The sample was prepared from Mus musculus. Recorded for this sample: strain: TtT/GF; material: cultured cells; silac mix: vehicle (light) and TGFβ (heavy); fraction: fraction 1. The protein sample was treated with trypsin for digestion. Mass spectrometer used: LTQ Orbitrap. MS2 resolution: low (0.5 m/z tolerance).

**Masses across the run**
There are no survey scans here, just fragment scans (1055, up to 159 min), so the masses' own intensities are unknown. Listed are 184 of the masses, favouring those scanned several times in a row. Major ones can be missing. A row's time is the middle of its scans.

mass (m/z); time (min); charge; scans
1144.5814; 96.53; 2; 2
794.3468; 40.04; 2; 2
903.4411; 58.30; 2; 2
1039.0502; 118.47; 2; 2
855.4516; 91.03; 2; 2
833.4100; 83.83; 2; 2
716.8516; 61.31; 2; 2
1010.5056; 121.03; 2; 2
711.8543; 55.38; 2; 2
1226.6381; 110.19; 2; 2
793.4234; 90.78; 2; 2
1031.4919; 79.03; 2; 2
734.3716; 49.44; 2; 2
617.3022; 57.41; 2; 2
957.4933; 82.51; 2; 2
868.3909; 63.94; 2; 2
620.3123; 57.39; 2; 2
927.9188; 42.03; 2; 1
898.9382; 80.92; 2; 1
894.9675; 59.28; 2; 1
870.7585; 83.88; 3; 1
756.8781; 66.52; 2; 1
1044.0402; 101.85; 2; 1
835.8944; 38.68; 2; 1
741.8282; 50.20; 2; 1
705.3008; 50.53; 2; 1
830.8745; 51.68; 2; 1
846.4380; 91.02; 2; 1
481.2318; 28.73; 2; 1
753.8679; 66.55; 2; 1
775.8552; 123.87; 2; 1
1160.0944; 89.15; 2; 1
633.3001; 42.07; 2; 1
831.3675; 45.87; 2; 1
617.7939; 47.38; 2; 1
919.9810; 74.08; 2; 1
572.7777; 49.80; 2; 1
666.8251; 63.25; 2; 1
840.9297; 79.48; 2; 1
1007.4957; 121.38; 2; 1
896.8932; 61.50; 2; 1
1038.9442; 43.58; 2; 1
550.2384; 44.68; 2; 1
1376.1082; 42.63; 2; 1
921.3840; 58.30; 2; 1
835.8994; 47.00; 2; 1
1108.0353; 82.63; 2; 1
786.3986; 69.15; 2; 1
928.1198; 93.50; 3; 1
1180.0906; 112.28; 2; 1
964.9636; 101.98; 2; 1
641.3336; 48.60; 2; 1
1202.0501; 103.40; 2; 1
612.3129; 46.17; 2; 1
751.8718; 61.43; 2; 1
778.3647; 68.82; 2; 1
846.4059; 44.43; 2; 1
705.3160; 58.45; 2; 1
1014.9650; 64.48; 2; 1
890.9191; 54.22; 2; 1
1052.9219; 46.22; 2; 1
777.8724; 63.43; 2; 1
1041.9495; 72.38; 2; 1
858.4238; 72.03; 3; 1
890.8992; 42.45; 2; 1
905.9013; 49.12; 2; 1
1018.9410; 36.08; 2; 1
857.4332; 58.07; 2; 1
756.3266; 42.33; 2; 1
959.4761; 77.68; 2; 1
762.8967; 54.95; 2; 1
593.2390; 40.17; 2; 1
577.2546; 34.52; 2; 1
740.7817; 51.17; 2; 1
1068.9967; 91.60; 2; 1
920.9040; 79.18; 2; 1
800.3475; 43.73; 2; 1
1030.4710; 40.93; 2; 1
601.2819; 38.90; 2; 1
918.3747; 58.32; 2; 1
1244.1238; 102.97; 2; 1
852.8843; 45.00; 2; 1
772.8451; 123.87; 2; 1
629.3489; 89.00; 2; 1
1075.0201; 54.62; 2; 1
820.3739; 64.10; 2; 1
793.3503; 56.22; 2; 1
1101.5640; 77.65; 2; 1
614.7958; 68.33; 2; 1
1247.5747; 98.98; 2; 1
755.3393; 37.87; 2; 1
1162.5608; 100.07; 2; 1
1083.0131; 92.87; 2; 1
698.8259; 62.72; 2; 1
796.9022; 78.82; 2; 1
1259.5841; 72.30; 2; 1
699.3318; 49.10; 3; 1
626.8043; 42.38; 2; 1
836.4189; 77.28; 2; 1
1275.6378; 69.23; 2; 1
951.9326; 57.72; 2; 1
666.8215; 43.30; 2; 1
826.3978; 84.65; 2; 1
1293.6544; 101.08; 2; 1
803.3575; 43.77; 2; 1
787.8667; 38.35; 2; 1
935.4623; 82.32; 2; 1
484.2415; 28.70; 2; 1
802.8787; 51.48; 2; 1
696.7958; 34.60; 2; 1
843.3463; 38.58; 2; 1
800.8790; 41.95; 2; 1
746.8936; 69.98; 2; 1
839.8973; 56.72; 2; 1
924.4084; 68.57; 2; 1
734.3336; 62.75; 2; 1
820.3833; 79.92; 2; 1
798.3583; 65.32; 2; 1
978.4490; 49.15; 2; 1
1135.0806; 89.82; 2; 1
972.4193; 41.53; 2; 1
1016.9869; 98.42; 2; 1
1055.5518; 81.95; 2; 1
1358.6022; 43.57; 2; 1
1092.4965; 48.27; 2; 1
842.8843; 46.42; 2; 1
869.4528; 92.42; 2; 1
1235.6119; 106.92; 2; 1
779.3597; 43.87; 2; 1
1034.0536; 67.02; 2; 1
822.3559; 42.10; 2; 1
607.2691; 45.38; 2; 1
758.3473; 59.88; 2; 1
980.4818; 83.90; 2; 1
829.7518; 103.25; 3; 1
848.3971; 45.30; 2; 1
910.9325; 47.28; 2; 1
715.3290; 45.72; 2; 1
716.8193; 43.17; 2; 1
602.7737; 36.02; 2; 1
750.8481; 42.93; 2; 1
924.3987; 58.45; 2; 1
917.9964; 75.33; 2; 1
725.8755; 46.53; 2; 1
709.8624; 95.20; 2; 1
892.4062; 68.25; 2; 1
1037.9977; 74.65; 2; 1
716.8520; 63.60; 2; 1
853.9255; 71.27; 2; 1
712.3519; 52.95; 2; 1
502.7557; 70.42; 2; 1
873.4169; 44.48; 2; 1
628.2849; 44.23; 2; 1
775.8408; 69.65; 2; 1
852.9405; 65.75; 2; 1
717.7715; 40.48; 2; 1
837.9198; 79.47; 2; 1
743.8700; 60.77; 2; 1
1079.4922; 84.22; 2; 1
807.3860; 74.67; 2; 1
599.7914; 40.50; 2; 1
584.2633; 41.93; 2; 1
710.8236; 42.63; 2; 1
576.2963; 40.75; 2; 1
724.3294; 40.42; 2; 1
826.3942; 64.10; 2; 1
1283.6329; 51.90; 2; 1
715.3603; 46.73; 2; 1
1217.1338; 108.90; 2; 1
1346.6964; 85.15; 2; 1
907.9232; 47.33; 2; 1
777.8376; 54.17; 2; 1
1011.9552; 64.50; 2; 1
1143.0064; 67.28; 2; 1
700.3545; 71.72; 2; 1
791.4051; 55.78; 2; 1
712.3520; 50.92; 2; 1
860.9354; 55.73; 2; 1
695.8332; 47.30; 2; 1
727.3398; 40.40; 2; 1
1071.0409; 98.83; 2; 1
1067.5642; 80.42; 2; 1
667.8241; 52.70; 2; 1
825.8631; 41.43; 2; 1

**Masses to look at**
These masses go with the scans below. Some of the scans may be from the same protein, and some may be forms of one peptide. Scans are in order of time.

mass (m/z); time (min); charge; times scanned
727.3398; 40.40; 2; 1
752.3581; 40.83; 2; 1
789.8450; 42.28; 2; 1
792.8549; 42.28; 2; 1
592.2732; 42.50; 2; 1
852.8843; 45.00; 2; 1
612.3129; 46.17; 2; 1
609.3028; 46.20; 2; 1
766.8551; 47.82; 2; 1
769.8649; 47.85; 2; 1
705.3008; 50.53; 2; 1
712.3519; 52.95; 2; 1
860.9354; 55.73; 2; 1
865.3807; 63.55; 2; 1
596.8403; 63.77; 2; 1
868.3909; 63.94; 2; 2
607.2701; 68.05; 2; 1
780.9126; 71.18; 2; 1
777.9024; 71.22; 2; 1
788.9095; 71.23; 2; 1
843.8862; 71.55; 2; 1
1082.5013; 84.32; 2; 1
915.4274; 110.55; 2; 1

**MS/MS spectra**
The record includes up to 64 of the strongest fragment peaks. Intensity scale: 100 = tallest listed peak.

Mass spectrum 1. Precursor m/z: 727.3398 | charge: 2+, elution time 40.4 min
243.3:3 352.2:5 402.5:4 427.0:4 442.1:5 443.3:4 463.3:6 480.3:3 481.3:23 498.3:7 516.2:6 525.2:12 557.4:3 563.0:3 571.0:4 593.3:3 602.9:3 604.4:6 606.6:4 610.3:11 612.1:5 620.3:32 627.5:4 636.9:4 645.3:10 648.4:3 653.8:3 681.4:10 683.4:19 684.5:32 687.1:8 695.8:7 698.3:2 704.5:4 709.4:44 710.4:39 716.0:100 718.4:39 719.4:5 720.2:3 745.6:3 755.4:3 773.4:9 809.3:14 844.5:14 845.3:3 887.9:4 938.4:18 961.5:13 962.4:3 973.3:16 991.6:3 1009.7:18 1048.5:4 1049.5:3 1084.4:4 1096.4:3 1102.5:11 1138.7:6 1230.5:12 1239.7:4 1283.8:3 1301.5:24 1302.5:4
Assigned peaks:
m/z 352.2: y3
m/z 481.3: y4
m/z 610.3: y5
m/z 681.4: y6
m/z 809.3: y7
m/z 938.4: y8
m/z 1009.7: y9
m/z 1138.7: y10
m/z 1239.7: y11
m/z 620.3: y11++
m/z 516.2: b5
m/z 645.3: b6
m/z 773.4: b7
m/z 844.5: b8
m/z 973.3: b9
m/z 1102.5: b10
m/z 1230.5: b11
m/z 1301.5: b12
m/z 463.3: y4-H2O
m/z 593.3: y5-NH3
m/z 991.6: y9-H2O
m/z 498.3: b5-H2O
m/z 755.4: b7-H2O
m/z 1084.4: b10-H2O
m/z 718.4: precursor-H2O++
m/z 845.3: b8 iso1
m/z 1302.5: b12 iso1
Possible identities:
* DVTEAEQAEEQAK(+6.02) 0.99
Protein: Transducin beta-like protein 3 (Tbl3, Q8C4J7)

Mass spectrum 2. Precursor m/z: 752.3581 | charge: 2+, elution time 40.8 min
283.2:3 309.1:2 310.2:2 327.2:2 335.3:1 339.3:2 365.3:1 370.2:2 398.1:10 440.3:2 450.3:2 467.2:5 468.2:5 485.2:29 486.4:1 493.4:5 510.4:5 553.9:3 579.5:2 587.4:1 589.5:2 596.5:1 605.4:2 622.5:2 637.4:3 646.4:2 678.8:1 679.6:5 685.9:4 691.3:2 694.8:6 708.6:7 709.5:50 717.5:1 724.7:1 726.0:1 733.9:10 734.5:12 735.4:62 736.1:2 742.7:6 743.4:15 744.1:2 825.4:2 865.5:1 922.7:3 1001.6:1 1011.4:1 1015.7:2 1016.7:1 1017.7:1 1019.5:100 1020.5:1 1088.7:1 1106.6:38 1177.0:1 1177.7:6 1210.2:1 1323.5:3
Assigned peaks:
m/z 493.4: y4
m/z 679.6: y6
m/z 922.7: y9
m/z 1019.5: y10
m/z 510.4: y10++
m/z 1106.6: y11
m/z 553.9: y11++
m/z 1177.7: y12
m/z 694.8: y14++
m/z 398.1: b4
m/z 485.2: b5
m/z 825.4: b9
m/z 1323.5: b14
m/z 605.4: y5-NH3
m/z 637.4: y13-H2O++
m/z 685.9: y14-H2O++
m/z 467.2: b5-H2O
m/z 370.2: a4
m/z 743.4: precursor-H2O++
m/z 486.4: b5 iso1
m/z 1020.5: y10 iso1
Possible identities:
* DPNASPGDAGEQAIR(+6.02) 0.99
Protein: Vinculin (Vcl, Q64727)

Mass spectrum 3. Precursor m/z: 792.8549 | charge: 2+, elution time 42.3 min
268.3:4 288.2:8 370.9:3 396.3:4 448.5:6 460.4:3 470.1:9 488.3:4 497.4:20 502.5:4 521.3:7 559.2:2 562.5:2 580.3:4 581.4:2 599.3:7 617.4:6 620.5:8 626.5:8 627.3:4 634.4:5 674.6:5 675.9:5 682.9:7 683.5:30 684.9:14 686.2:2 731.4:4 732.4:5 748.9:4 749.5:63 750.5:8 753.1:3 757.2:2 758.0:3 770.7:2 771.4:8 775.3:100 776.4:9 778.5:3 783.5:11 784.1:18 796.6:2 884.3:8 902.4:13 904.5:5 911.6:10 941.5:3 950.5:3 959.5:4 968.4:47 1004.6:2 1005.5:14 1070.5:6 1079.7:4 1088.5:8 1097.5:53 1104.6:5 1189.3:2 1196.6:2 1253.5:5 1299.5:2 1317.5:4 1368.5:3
Assigned peaks:
m/z 268.3: y2
m/z 396.3: y3
m/z 497.4: y4
m/z 626.5: y5
m/z 683.5: y6
m/z 796.6: y7
m/z 911.6: y8
m/z 968.4: y9
m/z 1097.5: y10
m/z 1196.6: y11
m/z 684.9: y13++
m/z 749.5: y14++
m/z 488.3: b5
m/z 617.4: b6
m/z 674.6: b7
m/z 902.4: b9
m/z 959.5: b10
m/z 1088.5: b11
m/z 778.5: y7-H2O
m/z 950.5: y9-H2O
m/z 1079.7: y10-H2O
m/z 470.1: b5-H2O
m/z 599.3: b6-H2O
m/z 771.4: b8-H2O
m/z 884.3: b9-H2O
m/z 941.5: b10-H2O
m/z 1070.5: b11-H2O
m/z 1299.5: b13-H2O
m/z 460.4: a5
m/z 784.1: precursor-H2O++
Possible identities:
* SEDGVEGDLGETQSR(+6.02) 0.99
Protein: AHNAK nucleoprotein (Ahnak, E9Q616)

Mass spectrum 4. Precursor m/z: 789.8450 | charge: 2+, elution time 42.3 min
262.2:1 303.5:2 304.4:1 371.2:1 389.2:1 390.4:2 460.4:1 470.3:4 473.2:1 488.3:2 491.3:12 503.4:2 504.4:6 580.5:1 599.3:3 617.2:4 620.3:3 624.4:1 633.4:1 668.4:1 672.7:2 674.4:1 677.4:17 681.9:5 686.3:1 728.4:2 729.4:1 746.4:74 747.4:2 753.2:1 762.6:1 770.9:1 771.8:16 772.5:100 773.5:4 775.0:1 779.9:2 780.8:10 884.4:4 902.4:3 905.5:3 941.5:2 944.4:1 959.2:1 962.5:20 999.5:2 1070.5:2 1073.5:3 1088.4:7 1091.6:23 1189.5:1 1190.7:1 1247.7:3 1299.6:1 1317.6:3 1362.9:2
Relative to scan 3, the neutral mass is about 6.02 Da lighter. Recurring here: that scan's b5, b6, b9 and b11. Moved by the same mass: that scan's y2 to 262.2, y4 to 491.3, y5 to 620.3, y6 to 677.4, y8 to 905.5.
Assigned peaks:
m/z 262.2: y2
m/z 491.3: y4
m/z 620.3: y5
m/z 677.4: y6
m/z 905.5: y8
m/z 962.5: y9
m/z 1091.6: y10
m/z 1247.7: y12
m/z 681.9: y13++
m/z 746.4: y14++
m/z 488.3: b5
m/z 617.2: b6
m/z 902.4: b9
m/z 1088.4: b11
m/z 1317.6: b13
m/z 772.5: y7-H2O
m/z 1073.5: y10-H2O
m/z 470.3: b5-H2O
m/z 599.3: b6-H2O
m/z 884.4: b9-H2O
m/z 1070.5: b11-H2O
m/z 780.8: precursor-H2O++
Possible identities:
* SEDGVEGDLGETQSR 0.99
Protein: AHNAK nucleoprotein (Ahnak, E9Q616)

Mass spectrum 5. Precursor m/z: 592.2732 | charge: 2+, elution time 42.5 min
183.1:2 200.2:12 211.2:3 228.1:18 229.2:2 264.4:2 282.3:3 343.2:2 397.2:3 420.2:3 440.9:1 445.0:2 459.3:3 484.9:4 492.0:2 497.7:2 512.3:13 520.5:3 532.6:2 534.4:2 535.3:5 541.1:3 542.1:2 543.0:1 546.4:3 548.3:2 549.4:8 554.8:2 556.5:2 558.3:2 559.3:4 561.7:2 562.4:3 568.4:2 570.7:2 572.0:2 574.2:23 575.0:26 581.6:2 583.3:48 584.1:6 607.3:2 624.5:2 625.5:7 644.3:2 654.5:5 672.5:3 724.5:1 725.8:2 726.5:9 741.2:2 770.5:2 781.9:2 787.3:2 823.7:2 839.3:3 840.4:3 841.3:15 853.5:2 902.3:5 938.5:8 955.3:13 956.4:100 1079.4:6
Assigned peaks:
m/z 282.3: y2
m/z 397.2: y3
m/z 512.3: y4
m/z 625.5: y5
m/z 726.5: y6
m/z 841.3: y7
m/z 956.4: y8
m/z 535.3: y9++
m/z 228.1: b2
m/z 343.2: b3
m/z 559.3: b5
m/z 672.5: b6
m/z 902.3: b8
m/z 264.4: y2-H2O
m/z 938.5: y8-H2O
m/z 211.2: b2-NH3
m/z 654.5: b6-H2O
m/z 200.2: a2
m/z 644.3: a6
m/z 583.3: precursor-H2O++
Possible identities:
* NLDDTIDDEK(+6.02) 0.99
Protein: Polyadenylate-binding protein (Pabpc4, Q6PHQ9)

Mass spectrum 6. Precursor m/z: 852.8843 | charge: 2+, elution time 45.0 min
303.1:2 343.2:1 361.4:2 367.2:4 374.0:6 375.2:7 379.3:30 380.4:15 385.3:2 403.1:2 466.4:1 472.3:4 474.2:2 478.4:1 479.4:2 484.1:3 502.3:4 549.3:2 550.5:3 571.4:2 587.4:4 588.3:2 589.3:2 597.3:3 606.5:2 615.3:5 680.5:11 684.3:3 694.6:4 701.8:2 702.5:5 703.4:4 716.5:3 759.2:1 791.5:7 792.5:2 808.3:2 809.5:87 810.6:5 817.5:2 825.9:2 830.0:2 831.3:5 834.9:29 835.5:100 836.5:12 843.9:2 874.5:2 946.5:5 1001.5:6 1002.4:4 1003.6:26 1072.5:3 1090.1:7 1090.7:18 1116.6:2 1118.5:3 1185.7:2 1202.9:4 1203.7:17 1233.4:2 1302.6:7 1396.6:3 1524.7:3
Assigned peaks:
m/z 472.3: y3
m/z 716.5: y5
m/z 831.3: y6
m/z 946.5: y7
m/z 1003.6: y8
m/z 1090.7: y9
m/z 1203.7: y10
m/z 1302.6: y11
m/z 809.5: y14++
m/z 502.3: b5
m/z 615.3: b6
m/z 702.5: b7
m/z 874.5: b9
m/z 1118.5: b11
m/z 1396.6: b13
m/z 1524.7: b14
m/z 1072.5: y9-H2O
m/z 1185.7: y10-H2O
m/z 385.3: b4-H2O
m/z 597.3: b6-H2O
m/z 375.2: a4
m/z 843.9: precursor-H2O++
Possible identities:
* SSEVVLSGDDEDYQR(+6.02) 0.99
Protein: AHNAK nucleoprotein (Ahnak, E9Q616)

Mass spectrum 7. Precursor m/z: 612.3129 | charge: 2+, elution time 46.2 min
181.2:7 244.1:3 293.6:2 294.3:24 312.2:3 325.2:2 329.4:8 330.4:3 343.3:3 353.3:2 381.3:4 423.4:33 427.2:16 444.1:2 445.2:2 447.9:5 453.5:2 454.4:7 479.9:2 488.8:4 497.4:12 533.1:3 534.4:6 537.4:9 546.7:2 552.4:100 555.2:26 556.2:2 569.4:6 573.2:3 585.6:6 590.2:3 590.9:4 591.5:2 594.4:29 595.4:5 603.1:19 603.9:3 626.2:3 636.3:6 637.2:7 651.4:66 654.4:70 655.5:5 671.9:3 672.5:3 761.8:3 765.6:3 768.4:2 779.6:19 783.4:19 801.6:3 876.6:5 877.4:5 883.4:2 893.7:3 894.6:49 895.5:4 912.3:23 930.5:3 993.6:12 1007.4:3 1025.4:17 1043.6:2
Assigned peaks:
m/z 181.2: y1
m/z 294.3: y2
m/z 423.4: y3
m/z 552.4: y4
m/z 651.4: y5
m/z 779.6: y6
m/z 894.6: y7
m/z 447.9: y7++
m/z 993.6: y8
m/z 497.4: y8++
m/z 672.5: b6
m/z 801.6: b7
m/z 930.5: b8
m/z 1043.6: b9
m/z 534.4: y4-H2O
m/z 876.6: y7-H2O
m/z 312.2: b3-H2O
m/z 427.2: b4-H2O
m/z 555.2: b5-H2O
m/z 654.4: b6-H2O
m/z 783.4: b7-H2O
m/z 556.2: b5-H2O iso1
m/z 895.5: y7 iso1
Possible identities:
* ETVDQVEELR(+6.02) 0.99
Protein: Cytoplasmic dynein 1 heavy chain 1 (Dync1h1, Q9JHU4)

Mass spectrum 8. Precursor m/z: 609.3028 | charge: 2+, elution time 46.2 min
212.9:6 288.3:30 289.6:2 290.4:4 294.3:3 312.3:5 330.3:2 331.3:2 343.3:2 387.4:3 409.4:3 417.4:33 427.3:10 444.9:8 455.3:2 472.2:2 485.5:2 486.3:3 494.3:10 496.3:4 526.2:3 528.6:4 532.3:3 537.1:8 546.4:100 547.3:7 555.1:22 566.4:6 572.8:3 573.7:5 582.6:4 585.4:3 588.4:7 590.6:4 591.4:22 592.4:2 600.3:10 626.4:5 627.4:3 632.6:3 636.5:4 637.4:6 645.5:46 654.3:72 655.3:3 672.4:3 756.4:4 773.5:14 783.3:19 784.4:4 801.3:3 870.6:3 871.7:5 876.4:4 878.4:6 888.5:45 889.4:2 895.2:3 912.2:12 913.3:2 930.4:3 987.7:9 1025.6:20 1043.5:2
Compared with scan 7, this peptide measures about 6.02 Da lighter. The peaks in common include that scan's b6, b8 and b9. Shifted by that mass: scan 7's y2 to 288.3, y3 to 417.4, y4 to 546.4, y5 to 645.5, y6 to 773.5.
Assigned peaks:
m/z 288.3: y2
m/z 417.4: y3
m/z 546.4: y4
m/z 645.5: y5
m/z 773.5: y6
m/z 888.5: y7
m/z 987.7: y8
m/z 494.3: y8++
m/z 330.3: b3
m/z 672.4: b6
m/z 930.4: b8
m/z 1043.5: b9
m/z 756.4: y6-NH3
m/z 870.6: y7-H2O
m/z 312.3: b3-H2O
m/z 427.3: b4-H2O
m/z 783.3: b7-H2O
m/z 1025.6: b9-H2O
m/z 600.3: precursor-H2O++
m/z 547.3: y4 iso1
m/z 889.4: y7 iso1
Possible identities:
* ETVDQVEELR 0.99
Protein: Cytoplasmic dynein 1 heavy chain 1 (Dync1h1, Q9JHU4)

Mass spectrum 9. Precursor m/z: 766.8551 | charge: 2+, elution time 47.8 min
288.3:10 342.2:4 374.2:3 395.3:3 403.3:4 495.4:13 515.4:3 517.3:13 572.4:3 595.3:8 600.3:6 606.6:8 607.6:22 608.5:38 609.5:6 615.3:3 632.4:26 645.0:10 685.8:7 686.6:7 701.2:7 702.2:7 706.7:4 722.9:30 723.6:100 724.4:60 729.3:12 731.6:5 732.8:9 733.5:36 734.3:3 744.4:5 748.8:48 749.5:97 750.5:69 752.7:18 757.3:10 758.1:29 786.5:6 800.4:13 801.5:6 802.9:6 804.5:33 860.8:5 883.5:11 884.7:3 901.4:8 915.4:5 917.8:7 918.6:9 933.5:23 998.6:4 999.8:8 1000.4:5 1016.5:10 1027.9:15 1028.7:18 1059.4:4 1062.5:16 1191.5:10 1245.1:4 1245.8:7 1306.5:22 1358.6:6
Assigned peaks:
m/z 288.3: y2
m/z 403.3: y3
m/z 517.3: y4
m/z 632.4: y5
m/z 733.5: y6
m/z 804.5: y7
m/z 933.5: y8
m/z 1062.5: y9
m/z 1191.5: y10
m/z 1306.5: y11
m/z 342.2: b3
m/z 600.3: b5
m/z 729.3: b6
m/z 800.4: b7
m/z 901.4: b8
m/z 1016.5: b9
m/z 1358.6: b12
m/z 615.3: y5-NH3
m/z 786.5: y7-H2O
m/z 915.4: y8-H2O
m/z 645.0: y11-H2O++
m/z 883.5: b8-H2O
m/z 998.6: b9-H2O
m/z 572.4: a5
m/z 758.1: precursor-H2O++
m/z 734.3: y6 iso1
m/z 801.5: b7 iso1
m/z 884.7: b8-H2O iso1
Possible identities:
* LLDEEEATDNDLR 0.99
Protein: Programmed cell death 6-interacting protein (Pdcd6ip, Q9WU78)

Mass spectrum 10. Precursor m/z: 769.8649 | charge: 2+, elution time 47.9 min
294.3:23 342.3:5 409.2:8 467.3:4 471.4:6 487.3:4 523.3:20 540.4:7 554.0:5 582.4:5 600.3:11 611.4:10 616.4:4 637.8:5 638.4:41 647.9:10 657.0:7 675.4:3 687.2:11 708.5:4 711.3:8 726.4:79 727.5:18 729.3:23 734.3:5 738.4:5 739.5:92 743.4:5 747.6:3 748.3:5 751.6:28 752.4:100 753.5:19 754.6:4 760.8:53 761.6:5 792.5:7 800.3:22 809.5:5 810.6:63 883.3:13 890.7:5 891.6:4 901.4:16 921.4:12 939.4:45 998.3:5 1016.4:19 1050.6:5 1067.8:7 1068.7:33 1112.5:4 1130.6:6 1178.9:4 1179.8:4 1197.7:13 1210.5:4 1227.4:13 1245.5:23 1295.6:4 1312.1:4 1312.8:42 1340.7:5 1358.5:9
Compared with scan 9, this peptide measures about 6.02 Da heavier. The peaks in common include scan 9's b3, b5, b6, b7, b8, b9 and b12. Moved by the same mass: that scan's y2 to 294.3, y3 to 409.2, y4 to 523.3, y5 to 638.4, y6 to 739.5.
Assigned peaks:
m/z 294.3: y2
m/z 409.2: y3
m/z 523.3: y4
m/z 638.4: y5
m/z 739.5: y6
m/z 810.6: y7
m/z 939.4: y8
m/z 1068.7: y9
m/z 1197.7: y10
m/z 1312.8: y11
m/z 657.0: y11++
m/z 342.3: b3
m/z 471.4: b4
m/z 600.3: b5
m/z 729.3: b6
m/z 800.3: b7
m/z 901.4: b8
m/z 1016.4: b9
m/z 1130.6: b10
m/z 1245.5: b11
m/z 1358.5: b12
m/z 792.5: y7-H2O
m/z 921.4: y8-H2O
m/z 1050.6: y9-H2O
m/z 1295.6: y11-NH3
m/z 647.9: y11-H2O++
m/z 582.4: b5-H2O
m/z 711.3: b6-H2O
m/z 883.3: b8-H2O
m/z 1112.5: b10-H2O
m/z 1227.4: b11-H2O
m/z 1340.7: b12-H2O
m/z 760.8: precursor-H2O++
Possible identities:
* LLDEEEATDNDLR(+6.02) 0.99
Protein: Programmed cell death 6-interacting protein (Pdcd6ip, Q9WU78)

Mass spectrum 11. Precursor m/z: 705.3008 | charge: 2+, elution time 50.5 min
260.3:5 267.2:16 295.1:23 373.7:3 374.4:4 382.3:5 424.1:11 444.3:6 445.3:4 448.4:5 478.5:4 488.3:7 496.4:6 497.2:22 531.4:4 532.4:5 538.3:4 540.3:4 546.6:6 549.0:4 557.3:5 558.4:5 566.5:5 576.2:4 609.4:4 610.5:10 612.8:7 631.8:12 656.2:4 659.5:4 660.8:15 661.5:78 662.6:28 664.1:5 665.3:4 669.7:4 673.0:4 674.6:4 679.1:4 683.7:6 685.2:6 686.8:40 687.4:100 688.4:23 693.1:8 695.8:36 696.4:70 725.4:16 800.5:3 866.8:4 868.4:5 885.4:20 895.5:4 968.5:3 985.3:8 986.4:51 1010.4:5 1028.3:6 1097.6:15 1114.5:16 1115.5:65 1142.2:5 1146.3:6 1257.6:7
Assigned peaks:
m/z 382.3: y3
m/z 497.2: y4
m/z 610.5: y5
m/z 725.4: y6
m/z 885.4: y7
m/z 986.4: y8
m/z 1115.5: y9
m/z 631.8: y10++
m/z 295.1: b2
m/z 424.1: b3
m/z 685.2: b5
m/z 1028.3: b8
m/z 1257.6: b10
m/z 868.4: y7-NH3
m/z 968.5: y8-H2O
m/z 1097.6: y9-H2O
m/z 895.5: b7-H2O
m/z 1010.4: b8-H2O
m/z 267.2: a2
m/z 1114.5: a9
m/z 696.4: precursor-H2O++
Possible identities:
* FFETC(+57.02)DLDNDK(+6.02) 0.99
Protein: SPARC (Sparc, P07214)

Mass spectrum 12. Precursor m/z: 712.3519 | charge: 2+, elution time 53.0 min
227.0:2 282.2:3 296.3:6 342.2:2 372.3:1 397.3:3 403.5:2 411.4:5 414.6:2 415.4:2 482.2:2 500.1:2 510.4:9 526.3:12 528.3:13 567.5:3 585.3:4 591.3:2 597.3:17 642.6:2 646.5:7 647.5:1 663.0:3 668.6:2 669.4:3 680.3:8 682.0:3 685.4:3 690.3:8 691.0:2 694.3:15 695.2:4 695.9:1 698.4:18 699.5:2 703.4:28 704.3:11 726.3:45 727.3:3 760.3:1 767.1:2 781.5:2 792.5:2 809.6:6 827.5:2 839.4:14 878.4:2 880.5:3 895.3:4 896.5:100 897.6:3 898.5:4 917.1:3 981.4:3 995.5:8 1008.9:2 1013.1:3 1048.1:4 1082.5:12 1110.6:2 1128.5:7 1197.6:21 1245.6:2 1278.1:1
Assigned peaks:
m/z 296.3: y2
m/z 526.3: y4
m/z 597.3: y5
m/z 726.3: y6
m/z 839.4: y7
m/z 896.5: y8
m/z 1082.5: y10
m/z 1197.6: y11
m/z 342.2: b3
m/z 528.3: b5
m/z 585.3: b6
m/z 698.4: b7
m/z 827.5: b8
m/z 898.5: b9
m/z 1128.5: b11
m/z 878.4: y8-H2O
m/z 510.4: b5-H2O
m/z 567.5: b6-H2O
m/z 680.3: b7-H2O
m/z 809.6: b8-H2O
m/z 880.5: b9-H2O
m/z 1110.6: b11-H2O
m/z 703.4: precursor-H2O++
m/z 699.5: b7 iso1
m/z 727.3: y6 iso1
m/z 897.6: y8 iso1
Possible identities:
* ILDSVGIEADDDR(+6.02) 0.99
Protein: Large ribosomal subunit protein P2 (Rplp2, P99027)

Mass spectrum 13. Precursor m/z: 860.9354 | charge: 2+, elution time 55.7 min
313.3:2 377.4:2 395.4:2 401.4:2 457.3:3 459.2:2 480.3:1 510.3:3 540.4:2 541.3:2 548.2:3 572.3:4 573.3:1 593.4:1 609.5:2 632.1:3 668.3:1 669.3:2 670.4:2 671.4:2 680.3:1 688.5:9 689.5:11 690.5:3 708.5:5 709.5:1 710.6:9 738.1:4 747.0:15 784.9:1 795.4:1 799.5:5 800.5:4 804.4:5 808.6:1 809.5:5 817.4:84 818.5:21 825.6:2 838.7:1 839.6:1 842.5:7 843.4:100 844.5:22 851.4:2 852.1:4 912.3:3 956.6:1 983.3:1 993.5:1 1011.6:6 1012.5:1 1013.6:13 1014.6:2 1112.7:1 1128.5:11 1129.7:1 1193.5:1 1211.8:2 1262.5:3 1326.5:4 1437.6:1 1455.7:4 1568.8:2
Assigned peaks:
m/z 510.3: y4
m/z 710.6: y6
m/z 809.5: y7
m/z 1013.6: y9
m/z 1128.5: y10
m/z 632.1: y11++
m/z 689.5: y12++
m/z 747.0: y13++
m/z 804.4: y14++
m/z 708.5: b6
m/z 912.3: b8
m/z 1011.6: b9
m/z 1211.8: b11
m/z 1326.5: b12
m/z 1455.7: b13
m/z 1568.8: b14
m/z 377.4: y3-H2O
m/z 738.1: y13-H2O++
m/z 852.1: precursor-H2O++
m/z 709.5: b6 iso1
m/z 1012.5: b9 iso1
m/z 1014.6: y9 iso1
Possible identities:
* IDDDK(+6.02)DGFVTVDELK(+6.02) 0.99
Protein: Calumenin (Calu, O35887)

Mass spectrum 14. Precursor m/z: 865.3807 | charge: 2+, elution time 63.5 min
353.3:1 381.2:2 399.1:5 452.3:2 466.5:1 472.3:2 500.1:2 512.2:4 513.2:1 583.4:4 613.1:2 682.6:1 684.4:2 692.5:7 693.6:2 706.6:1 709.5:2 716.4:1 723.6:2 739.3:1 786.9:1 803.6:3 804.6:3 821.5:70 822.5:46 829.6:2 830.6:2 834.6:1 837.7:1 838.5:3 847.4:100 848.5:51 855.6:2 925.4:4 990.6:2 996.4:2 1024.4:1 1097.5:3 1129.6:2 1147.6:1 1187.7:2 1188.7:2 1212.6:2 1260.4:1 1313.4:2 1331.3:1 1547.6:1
Assigned peaks:
m/z 381.2: y3
m/z 583.4: y5
m/z 925.4: y8
m/z 996.4: y9
m/z 1097.5: y10
m/z 1212.6: y11
m/z 399.1: b4-H2O
m/z 1129.6: b11-H2O
Possible identities:
* ETADTDTADQVMASFK 0.90
Protein: Alpha-actinin-1 (Actn1, Q7TPR4)

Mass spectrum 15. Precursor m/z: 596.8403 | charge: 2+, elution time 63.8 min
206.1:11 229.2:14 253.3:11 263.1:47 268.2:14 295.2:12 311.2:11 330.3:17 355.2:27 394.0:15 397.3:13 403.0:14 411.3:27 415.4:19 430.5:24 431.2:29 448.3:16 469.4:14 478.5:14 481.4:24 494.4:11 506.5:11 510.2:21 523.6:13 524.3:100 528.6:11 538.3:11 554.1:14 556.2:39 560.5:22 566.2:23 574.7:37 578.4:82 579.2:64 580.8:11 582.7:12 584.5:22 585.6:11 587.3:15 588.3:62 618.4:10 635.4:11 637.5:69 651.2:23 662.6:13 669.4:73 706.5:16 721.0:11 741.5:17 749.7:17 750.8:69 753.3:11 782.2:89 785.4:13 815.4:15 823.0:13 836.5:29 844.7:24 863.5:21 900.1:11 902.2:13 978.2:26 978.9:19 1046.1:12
Assigned peaks:
m/z 411.3: y3
m/z 524.3: y4
m/z 637.5: y5
m/z 750.8: y6
m/z 863.5: y7
m/z 330.3: b3
m/z 556.2: b5
m/z 669.4: b6
m/z 782.2: b7
m/z 588.3: precursor-H2O++
Possible identities:
* VDDLLIIEEK(+6.02) 0.99
Protein: Cytoplasmic dynein 1 heavy chain 1 (Dync1h1, Q9JHU4)

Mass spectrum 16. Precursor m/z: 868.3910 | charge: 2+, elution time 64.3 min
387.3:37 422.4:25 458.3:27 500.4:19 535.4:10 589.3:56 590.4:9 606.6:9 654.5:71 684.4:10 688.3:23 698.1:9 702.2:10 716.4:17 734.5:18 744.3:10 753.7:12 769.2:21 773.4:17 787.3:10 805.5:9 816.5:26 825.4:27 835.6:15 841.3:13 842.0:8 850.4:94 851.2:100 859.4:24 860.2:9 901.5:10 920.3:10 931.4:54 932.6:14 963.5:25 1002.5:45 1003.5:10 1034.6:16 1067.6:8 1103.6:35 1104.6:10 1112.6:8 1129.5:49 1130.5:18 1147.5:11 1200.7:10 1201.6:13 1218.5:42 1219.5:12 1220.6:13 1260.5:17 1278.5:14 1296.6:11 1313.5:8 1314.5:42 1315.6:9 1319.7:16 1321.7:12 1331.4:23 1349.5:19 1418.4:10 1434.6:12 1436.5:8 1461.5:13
Relative to scan 14, the neutral mass is about 6.02 Da heavier. Shifted by that mass: scan 14's y3 to 387.3, y5 to 589.3, y8 to 931.4, y9 to 1002.5, y10 to 1103.6.
Assigned peaks:
m/z 387.3: y3
m/z 458.3: y4
m/z 589.3: y5
m/z 688.3: y6
m/z 816.5: y7
m/z 931.4: y8
m/z 1002.5: y9
m/z 1103.6: y10
m/z 1218.5: y11
m/z 1319.7: y12
m/z 1434.6: y13
m/z 753.7: y14++
m/z 734.5: b7
m/z 805.5: b8
m/z 920.3: b9
m/z 1147.5: b11
m/z 1278.5: b12
m/z 1349.5: b13
m/z 1436.5: b14
m/z 1200.7: y11-H2O
m/z 1201.6: y11-NH3
m/z 716.4: b7-H2O
m/z 787.3: b8-H2O
m/z 1129.5: b11-H2O
m/z 1260.5: b12-H2O
m/z 1331.4: b13-H2O
m/z 859.4: precursor-H2O++
m/z 590.4: y5 iso1
m/z 932.6: y8 iso1
m/z 1003.5: y9 iso1
m/z 1104.6: y10 iso1
m/z 1219.5: y11 iso1
Possible identities:
* ETADTDTADQVMASFK(+6.02) 0.99
Protein: Alpha-actinin-1 (Actn1, Q7TPR4)

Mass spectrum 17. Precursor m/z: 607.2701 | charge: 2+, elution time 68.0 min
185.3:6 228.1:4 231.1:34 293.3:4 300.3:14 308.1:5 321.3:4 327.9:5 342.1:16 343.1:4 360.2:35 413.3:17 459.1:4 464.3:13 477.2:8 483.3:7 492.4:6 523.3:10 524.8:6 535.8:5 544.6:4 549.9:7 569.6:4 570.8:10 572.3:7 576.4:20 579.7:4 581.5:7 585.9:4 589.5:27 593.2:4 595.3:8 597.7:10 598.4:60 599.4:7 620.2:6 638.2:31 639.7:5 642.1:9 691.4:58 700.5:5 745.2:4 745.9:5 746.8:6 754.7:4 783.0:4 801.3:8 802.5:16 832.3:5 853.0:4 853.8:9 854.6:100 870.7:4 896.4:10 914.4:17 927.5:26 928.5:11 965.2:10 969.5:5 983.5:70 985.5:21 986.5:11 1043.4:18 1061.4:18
Assigned peaks:
m/z 300.3: y2
m/z 413.3: y3
m/z 576.4: y4
m/z 691.4: y5
m/z 854.6: y6
m/z 983.5: y7
m/z 492.4: y7++
m/z 549.9: y8++
m/z 231.1: b2
m/z 360.2: b3
m/z 523.3: b4
m/z 638.2: b5
m/z 801.3: b6
m/z 914.4: b7
m/z 1061.4: b8
m/z 342.1: b3-H2O
m/z 620.2: b5-H2O
m/z 896.4: b7-H2O
m/z 1043.4: b8-H2O
m/z 598.4: precursor-H2O++
Possible identities:
* DDEYDYLFK(+6.02) 0.99
Protein: Ras-related protein Rab-11B (Rab11b, P46638) (or a close relative)

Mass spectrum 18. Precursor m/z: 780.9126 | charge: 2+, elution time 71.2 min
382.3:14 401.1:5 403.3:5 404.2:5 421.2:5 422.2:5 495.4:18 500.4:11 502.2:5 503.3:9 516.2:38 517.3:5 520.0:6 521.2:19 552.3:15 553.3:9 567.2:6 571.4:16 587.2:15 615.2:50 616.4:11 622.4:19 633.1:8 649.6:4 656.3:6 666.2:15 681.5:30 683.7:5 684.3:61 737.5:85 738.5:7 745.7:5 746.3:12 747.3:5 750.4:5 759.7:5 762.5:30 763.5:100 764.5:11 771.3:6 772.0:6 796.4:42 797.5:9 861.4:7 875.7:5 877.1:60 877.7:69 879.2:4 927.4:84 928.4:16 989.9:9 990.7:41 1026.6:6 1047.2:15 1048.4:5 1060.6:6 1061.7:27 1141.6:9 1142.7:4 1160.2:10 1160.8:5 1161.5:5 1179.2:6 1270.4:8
Assigned peaks:
m/z 567.2: y5
m/z 877.7: y8
m/z 990.7: y9
m/z 1061.7: y10
m/z 500.4: b5
m/z 571.4: b6
m/z 684.3: b7
m/z 421.2: y4-NH3
m/z 666.2: y6 or b7-H2O
m/z 763.5: b8-H2O or y7-NH3
m/z 772.0: precursor-H2O++
Possible identities:
* GDVDLALPNVEGDLK(+6.02) 0.50
Protein: AHNAK nucleoprotein (Ahnak, E9Q616), if the peptide is right

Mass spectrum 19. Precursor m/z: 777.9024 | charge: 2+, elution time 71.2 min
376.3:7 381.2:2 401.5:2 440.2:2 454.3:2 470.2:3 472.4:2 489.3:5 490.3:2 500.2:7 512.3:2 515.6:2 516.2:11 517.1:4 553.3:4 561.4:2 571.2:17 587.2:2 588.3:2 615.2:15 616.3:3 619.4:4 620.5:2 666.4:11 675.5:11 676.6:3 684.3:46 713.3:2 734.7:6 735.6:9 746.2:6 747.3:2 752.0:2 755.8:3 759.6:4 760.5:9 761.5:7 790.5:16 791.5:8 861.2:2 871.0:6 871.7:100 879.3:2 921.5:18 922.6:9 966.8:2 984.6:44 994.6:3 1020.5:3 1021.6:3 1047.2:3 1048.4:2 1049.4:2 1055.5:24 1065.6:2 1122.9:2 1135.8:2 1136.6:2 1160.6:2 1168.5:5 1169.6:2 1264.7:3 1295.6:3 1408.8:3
Assigned peaks:
m/z 561.4: y5
m/z 871.7: y8
m/z 984.6: y9
m/z 1055.5: y10
m/z 1168.5: y11
m/z 500.2: b5
m/z 571.2: b6
m/z 684.3: b7
m/z 994.6: b10
m/z 1295.6: b13
m/z 1408.8: b14
m/z 553.3: b6-H2O
m/z 666.4: b7-H2O
m/z 1169.6: y11 iso1
Possible identities:
* GDVDLALPNVEGDLK 0.99
Protein: AHNAK nucleoprotein (Ahnak, E9Q616)

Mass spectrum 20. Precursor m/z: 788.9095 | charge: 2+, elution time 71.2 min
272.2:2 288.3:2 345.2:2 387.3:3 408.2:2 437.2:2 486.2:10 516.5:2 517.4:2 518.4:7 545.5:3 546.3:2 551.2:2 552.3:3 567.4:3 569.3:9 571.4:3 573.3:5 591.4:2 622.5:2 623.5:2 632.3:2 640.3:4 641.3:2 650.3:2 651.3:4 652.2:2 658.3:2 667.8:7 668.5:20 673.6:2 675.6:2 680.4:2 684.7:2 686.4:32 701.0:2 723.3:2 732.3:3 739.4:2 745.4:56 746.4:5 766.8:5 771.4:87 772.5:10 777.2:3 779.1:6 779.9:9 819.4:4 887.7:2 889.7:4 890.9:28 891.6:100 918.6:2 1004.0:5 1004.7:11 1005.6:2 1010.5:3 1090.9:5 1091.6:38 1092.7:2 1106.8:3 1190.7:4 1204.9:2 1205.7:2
Assigned peaks:
m/z 567.4: y5
m/z 891.6: y8
m/z 1004.7: y9
m/z 1091.6: y10
m/z 1190.7: y11
m/z 387.3: b4
m/z 486.2: b5
m/z 573.3: b6
m/z 686.4: b7
m/z 1010.5: b10
m/z 668.5: b7-H2O
m/z 779.9: precursor-H2O++
m/z 1005.6: y9 iso1
m/z 1092.7: y10 iso1
Possible identities:
* GDVDVSIPNIEGDLK(+6.02) 0.99
Protein: AHNAK nucleoprotein (Ahnak, E9Q616)

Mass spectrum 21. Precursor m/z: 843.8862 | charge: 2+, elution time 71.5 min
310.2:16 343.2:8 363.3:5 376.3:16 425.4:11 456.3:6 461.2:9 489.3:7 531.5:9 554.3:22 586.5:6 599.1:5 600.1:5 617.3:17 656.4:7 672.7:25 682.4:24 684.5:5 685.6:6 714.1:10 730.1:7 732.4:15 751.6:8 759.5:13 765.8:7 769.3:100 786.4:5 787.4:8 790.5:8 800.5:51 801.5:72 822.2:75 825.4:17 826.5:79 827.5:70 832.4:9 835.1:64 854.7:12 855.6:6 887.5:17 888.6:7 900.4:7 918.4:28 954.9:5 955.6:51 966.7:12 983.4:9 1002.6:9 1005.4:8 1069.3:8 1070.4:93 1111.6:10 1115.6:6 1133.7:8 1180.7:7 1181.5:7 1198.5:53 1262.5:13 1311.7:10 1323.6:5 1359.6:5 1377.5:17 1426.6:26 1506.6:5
Assigned peaks:
m/z 310.2: y2
m/z 425.4: y3
m/z 554.3: y4
m/z 682.4: y5
m/z 769.3: y6
m/z 955.6: y7
m/z 1070.4: y8
m/z 1198.5: y9
m/z 1311.7: y10
m/z 656.4: y10++
m/z 1426.6: y11
m/z 714.1: y11++
m/z 787.4: y12++
m/z 376.3: b3
m/z 489.3: b4
m/z 617.3: b5
m/z 732.4: b6
m/z 918.4: b7
m/z 1005.4: b8
m/z 1133.7: b9
m/z 1262.5: b10
m/z 1377.5: b11
m/z 1506.6: b12
m/z 900.4: b7-H2O
m/z 1115.6: b9-H2O
m/z 1359.6: b11-H2O
m/z 461.2: a4
m/z 835.1: precursor-H2O++
Possible identities:
* IFDLQDWSQEDER(+6.02) 0.99
Protein: Succinate--CoA ligase [ADP-forming] subunit beta, mitochondrial (Sucla2, Q9Z2I9)

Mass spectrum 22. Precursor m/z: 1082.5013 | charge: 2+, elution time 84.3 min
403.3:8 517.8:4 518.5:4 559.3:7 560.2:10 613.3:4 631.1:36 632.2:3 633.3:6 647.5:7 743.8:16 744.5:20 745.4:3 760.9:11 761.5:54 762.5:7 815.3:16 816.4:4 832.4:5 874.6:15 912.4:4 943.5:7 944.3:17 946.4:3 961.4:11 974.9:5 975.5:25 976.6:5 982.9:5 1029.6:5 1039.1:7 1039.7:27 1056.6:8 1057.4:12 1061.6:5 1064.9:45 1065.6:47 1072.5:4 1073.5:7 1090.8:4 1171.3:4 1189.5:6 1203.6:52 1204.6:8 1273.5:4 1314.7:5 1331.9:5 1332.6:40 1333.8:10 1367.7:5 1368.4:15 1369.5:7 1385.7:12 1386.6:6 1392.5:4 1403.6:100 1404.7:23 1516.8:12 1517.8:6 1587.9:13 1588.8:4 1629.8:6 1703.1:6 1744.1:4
Assigned peaks:
m/z 403.3: y3
m/z 518.5: y4
m/z 647.5: y5
m/z 874.6: y7
m/z 975.5: y8
m/z 1203.6: y10
m/z 1332.6: y11
m/z 1403.6: y12
m/z 1516.8: y13
m/z 1587.9: y14
m/z 982.9: y17++
m/z 832.4: b8
m/z 961.4: b9
m/z 1189.5: b11
m/z 1072.5: y9-H2O
m/z 1314.7: y11-H2O
m/z 559.3: b5-H2O
m/z 560.2: b5-NH3
m/z 631.1: b6-NH3
m/z 815.3: b8-NH3
m/z 943.5: b9-H2O
m/z 944.3: b9-NH3
m/z 1056.6: b10-H2O
m/z 1057.4: b10-NH3
m/z 1273.5: b12-NH3
m/z 1629.8: b15-NH3
m/z 744.5: b7-NH3 or y6-NH3
m/z 761.5: y6 or b7
m/z 1385.7: b13-H2O or y12-H2O
m/z 632.2: b6-NH3 iso1
m/z 816.4: b8-NH3 iso1
m/z 976.6: y8 iso1
m/z 1204.6: y10 iso1
m/z 1333.8: y11 iso1
m/z 1404.7: y12 iso1
m/z 1588.8: y14 iso1
Possible identities:
* QAFDDAIAELDTLNEDSYK(+6.02) 0.99
Protein: 14-3-3 protein eta (Ywhah, P68510)

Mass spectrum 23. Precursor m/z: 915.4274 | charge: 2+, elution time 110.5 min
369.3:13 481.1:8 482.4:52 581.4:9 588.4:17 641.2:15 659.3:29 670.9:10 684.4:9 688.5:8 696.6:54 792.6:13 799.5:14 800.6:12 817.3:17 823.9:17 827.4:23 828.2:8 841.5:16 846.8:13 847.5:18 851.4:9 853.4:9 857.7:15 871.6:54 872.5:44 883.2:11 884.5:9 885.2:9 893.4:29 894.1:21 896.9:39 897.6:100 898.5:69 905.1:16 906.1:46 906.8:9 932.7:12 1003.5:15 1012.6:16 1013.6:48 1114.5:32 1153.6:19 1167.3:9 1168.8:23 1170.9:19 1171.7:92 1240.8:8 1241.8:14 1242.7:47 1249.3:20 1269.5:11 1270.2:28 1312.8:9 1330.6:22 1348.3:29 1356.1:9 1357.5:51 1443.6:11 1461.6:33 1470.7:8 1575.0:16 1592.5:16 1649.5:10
Assigned peaks:
m/z 369.3: y3
m/z 482.4: y4
m/z 581.4: y5
m/z 696.6: y6
m/z 827.4: y7
m/z 898.5: y8
m/z 1013.6: y9
m/z 1114.5: y10
m/z 1171.7: y11
m/z 1242.7: y12
m/z 1357.5: y13
m/z 588.4: b5
m/z 659.3: b6
m/z 817.3: b8
m/z 1003.5: b10
m/z 1249.3: b12
m/z 1461.6: b14
m/z 1592.5: b15
m/z 1649.5: b16
m/z 1153.6: y11-H2O
m/z 1470.7: y14-H2O
m/z 641.2: b6-H2O
m/z 799.5: b8-H2O
m/z 1330.6: b13-H2O
m/z 1443.6: b14-H2O
m/z 688.5: a7
m/z 906.1: precursor-H2O++
Possible identities:
* LDLMDAGTDAMDVLMGR(+6.02) 0.99
Protein: Dynamin-1-like protein (Dnm1l, Q8K1M6)

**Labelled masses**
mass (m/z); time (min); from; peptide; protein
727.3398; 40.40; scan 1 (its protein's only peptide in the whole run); DVTEAEQAEEQAK(+6.02); Tbl3 (rests on one peptide)
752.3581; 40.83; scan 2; DPNASPGDAGEQAIR(+6.02); Vcl
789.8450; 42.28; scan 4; SEDGVEGDLGETQSR; Ahnak
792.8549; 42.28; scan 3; SEDGVEGDLGETQSR(+6.02); Ahnak
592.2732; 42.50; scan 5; NLDDTIDDEK(+6.02); Pabpc4
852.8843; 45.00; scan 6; SSEVVLSGDDEDYQR(+6.02); Ahnak
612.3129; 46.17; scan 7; ETVDQVEELR(+6.02); Dync1h1
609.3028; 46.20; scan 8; ETVDQVEELR; Dync1h1
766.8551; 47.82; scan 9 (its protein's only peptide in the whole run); LLDEEEATDNDLR; Pdcd6ip (rests on one peptide)
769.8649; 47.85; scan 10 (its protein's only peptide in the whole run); LLDEEEATDNDLR(+6.02); Pdcd6ip (rests on one peptide)
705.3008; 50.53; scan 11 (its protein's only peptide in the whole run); FFETC(+57.02)DLDNDK(+6.02); Sparc (rests on one peptide)
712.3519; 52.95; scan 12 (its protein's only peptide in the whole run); ILDSVGIEADDDR(+6.02); Rplp2 (rests on one peptide)
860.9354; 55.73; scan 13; IDDDK(+6.02)DGFVTVDELK(+6.02); Calu
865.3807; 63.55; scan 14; ETADTDTADQVMASFK; Actn1
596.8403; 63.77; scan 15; VDDLLIIEEK(+6.02); Dync1h1
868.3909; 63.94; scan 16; ETADTDTADQVMASFK(+6.02); Actn1
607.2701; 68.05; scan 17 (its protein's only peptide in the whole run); DDEYDYLFK(+6.02); Rab11b (or a close relative) (rests on one peptide)
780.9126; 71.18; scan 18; GDVDLALPNVEGDLK(+6.02) (uncertain); Ahnak, if the peptide is right
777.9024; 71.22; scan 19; GDVDLALPNVEGDLK; Ahnak
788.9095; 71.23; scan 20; GDVDVSIPNIEGDLK(+6.02); Ahnak
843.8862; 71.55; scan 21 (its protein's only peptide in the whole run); IFDLQDWSQEDER(+6.02); Sucla2 (rests on one peptide)
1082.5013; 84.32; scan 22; QAFDDAIAELDTLNEDSYK(+6.02); Ywhah
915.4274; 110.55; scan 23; LDLMDAGTDAMDVLMGR(+6.02); Dnm1l

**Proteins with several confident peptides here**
- Scans 3, 4, 6, 19 and 20: 4 peptides of AHNAK nucleoprotein (Ahnak, E9Q616). These scans cover residues 110-124, 136-150, 2963-2977 and 4253-4267 of its 5656 residues. Scan 18 may belong here too.
- Scans 7, 8 and 15: 2 peptides of Cytoplasmic dynein 1 heavy chain 1 (Dync1h1, Q9JHU4). These scans cover residues 845-854 and 3208-3217 of its 4644 residues.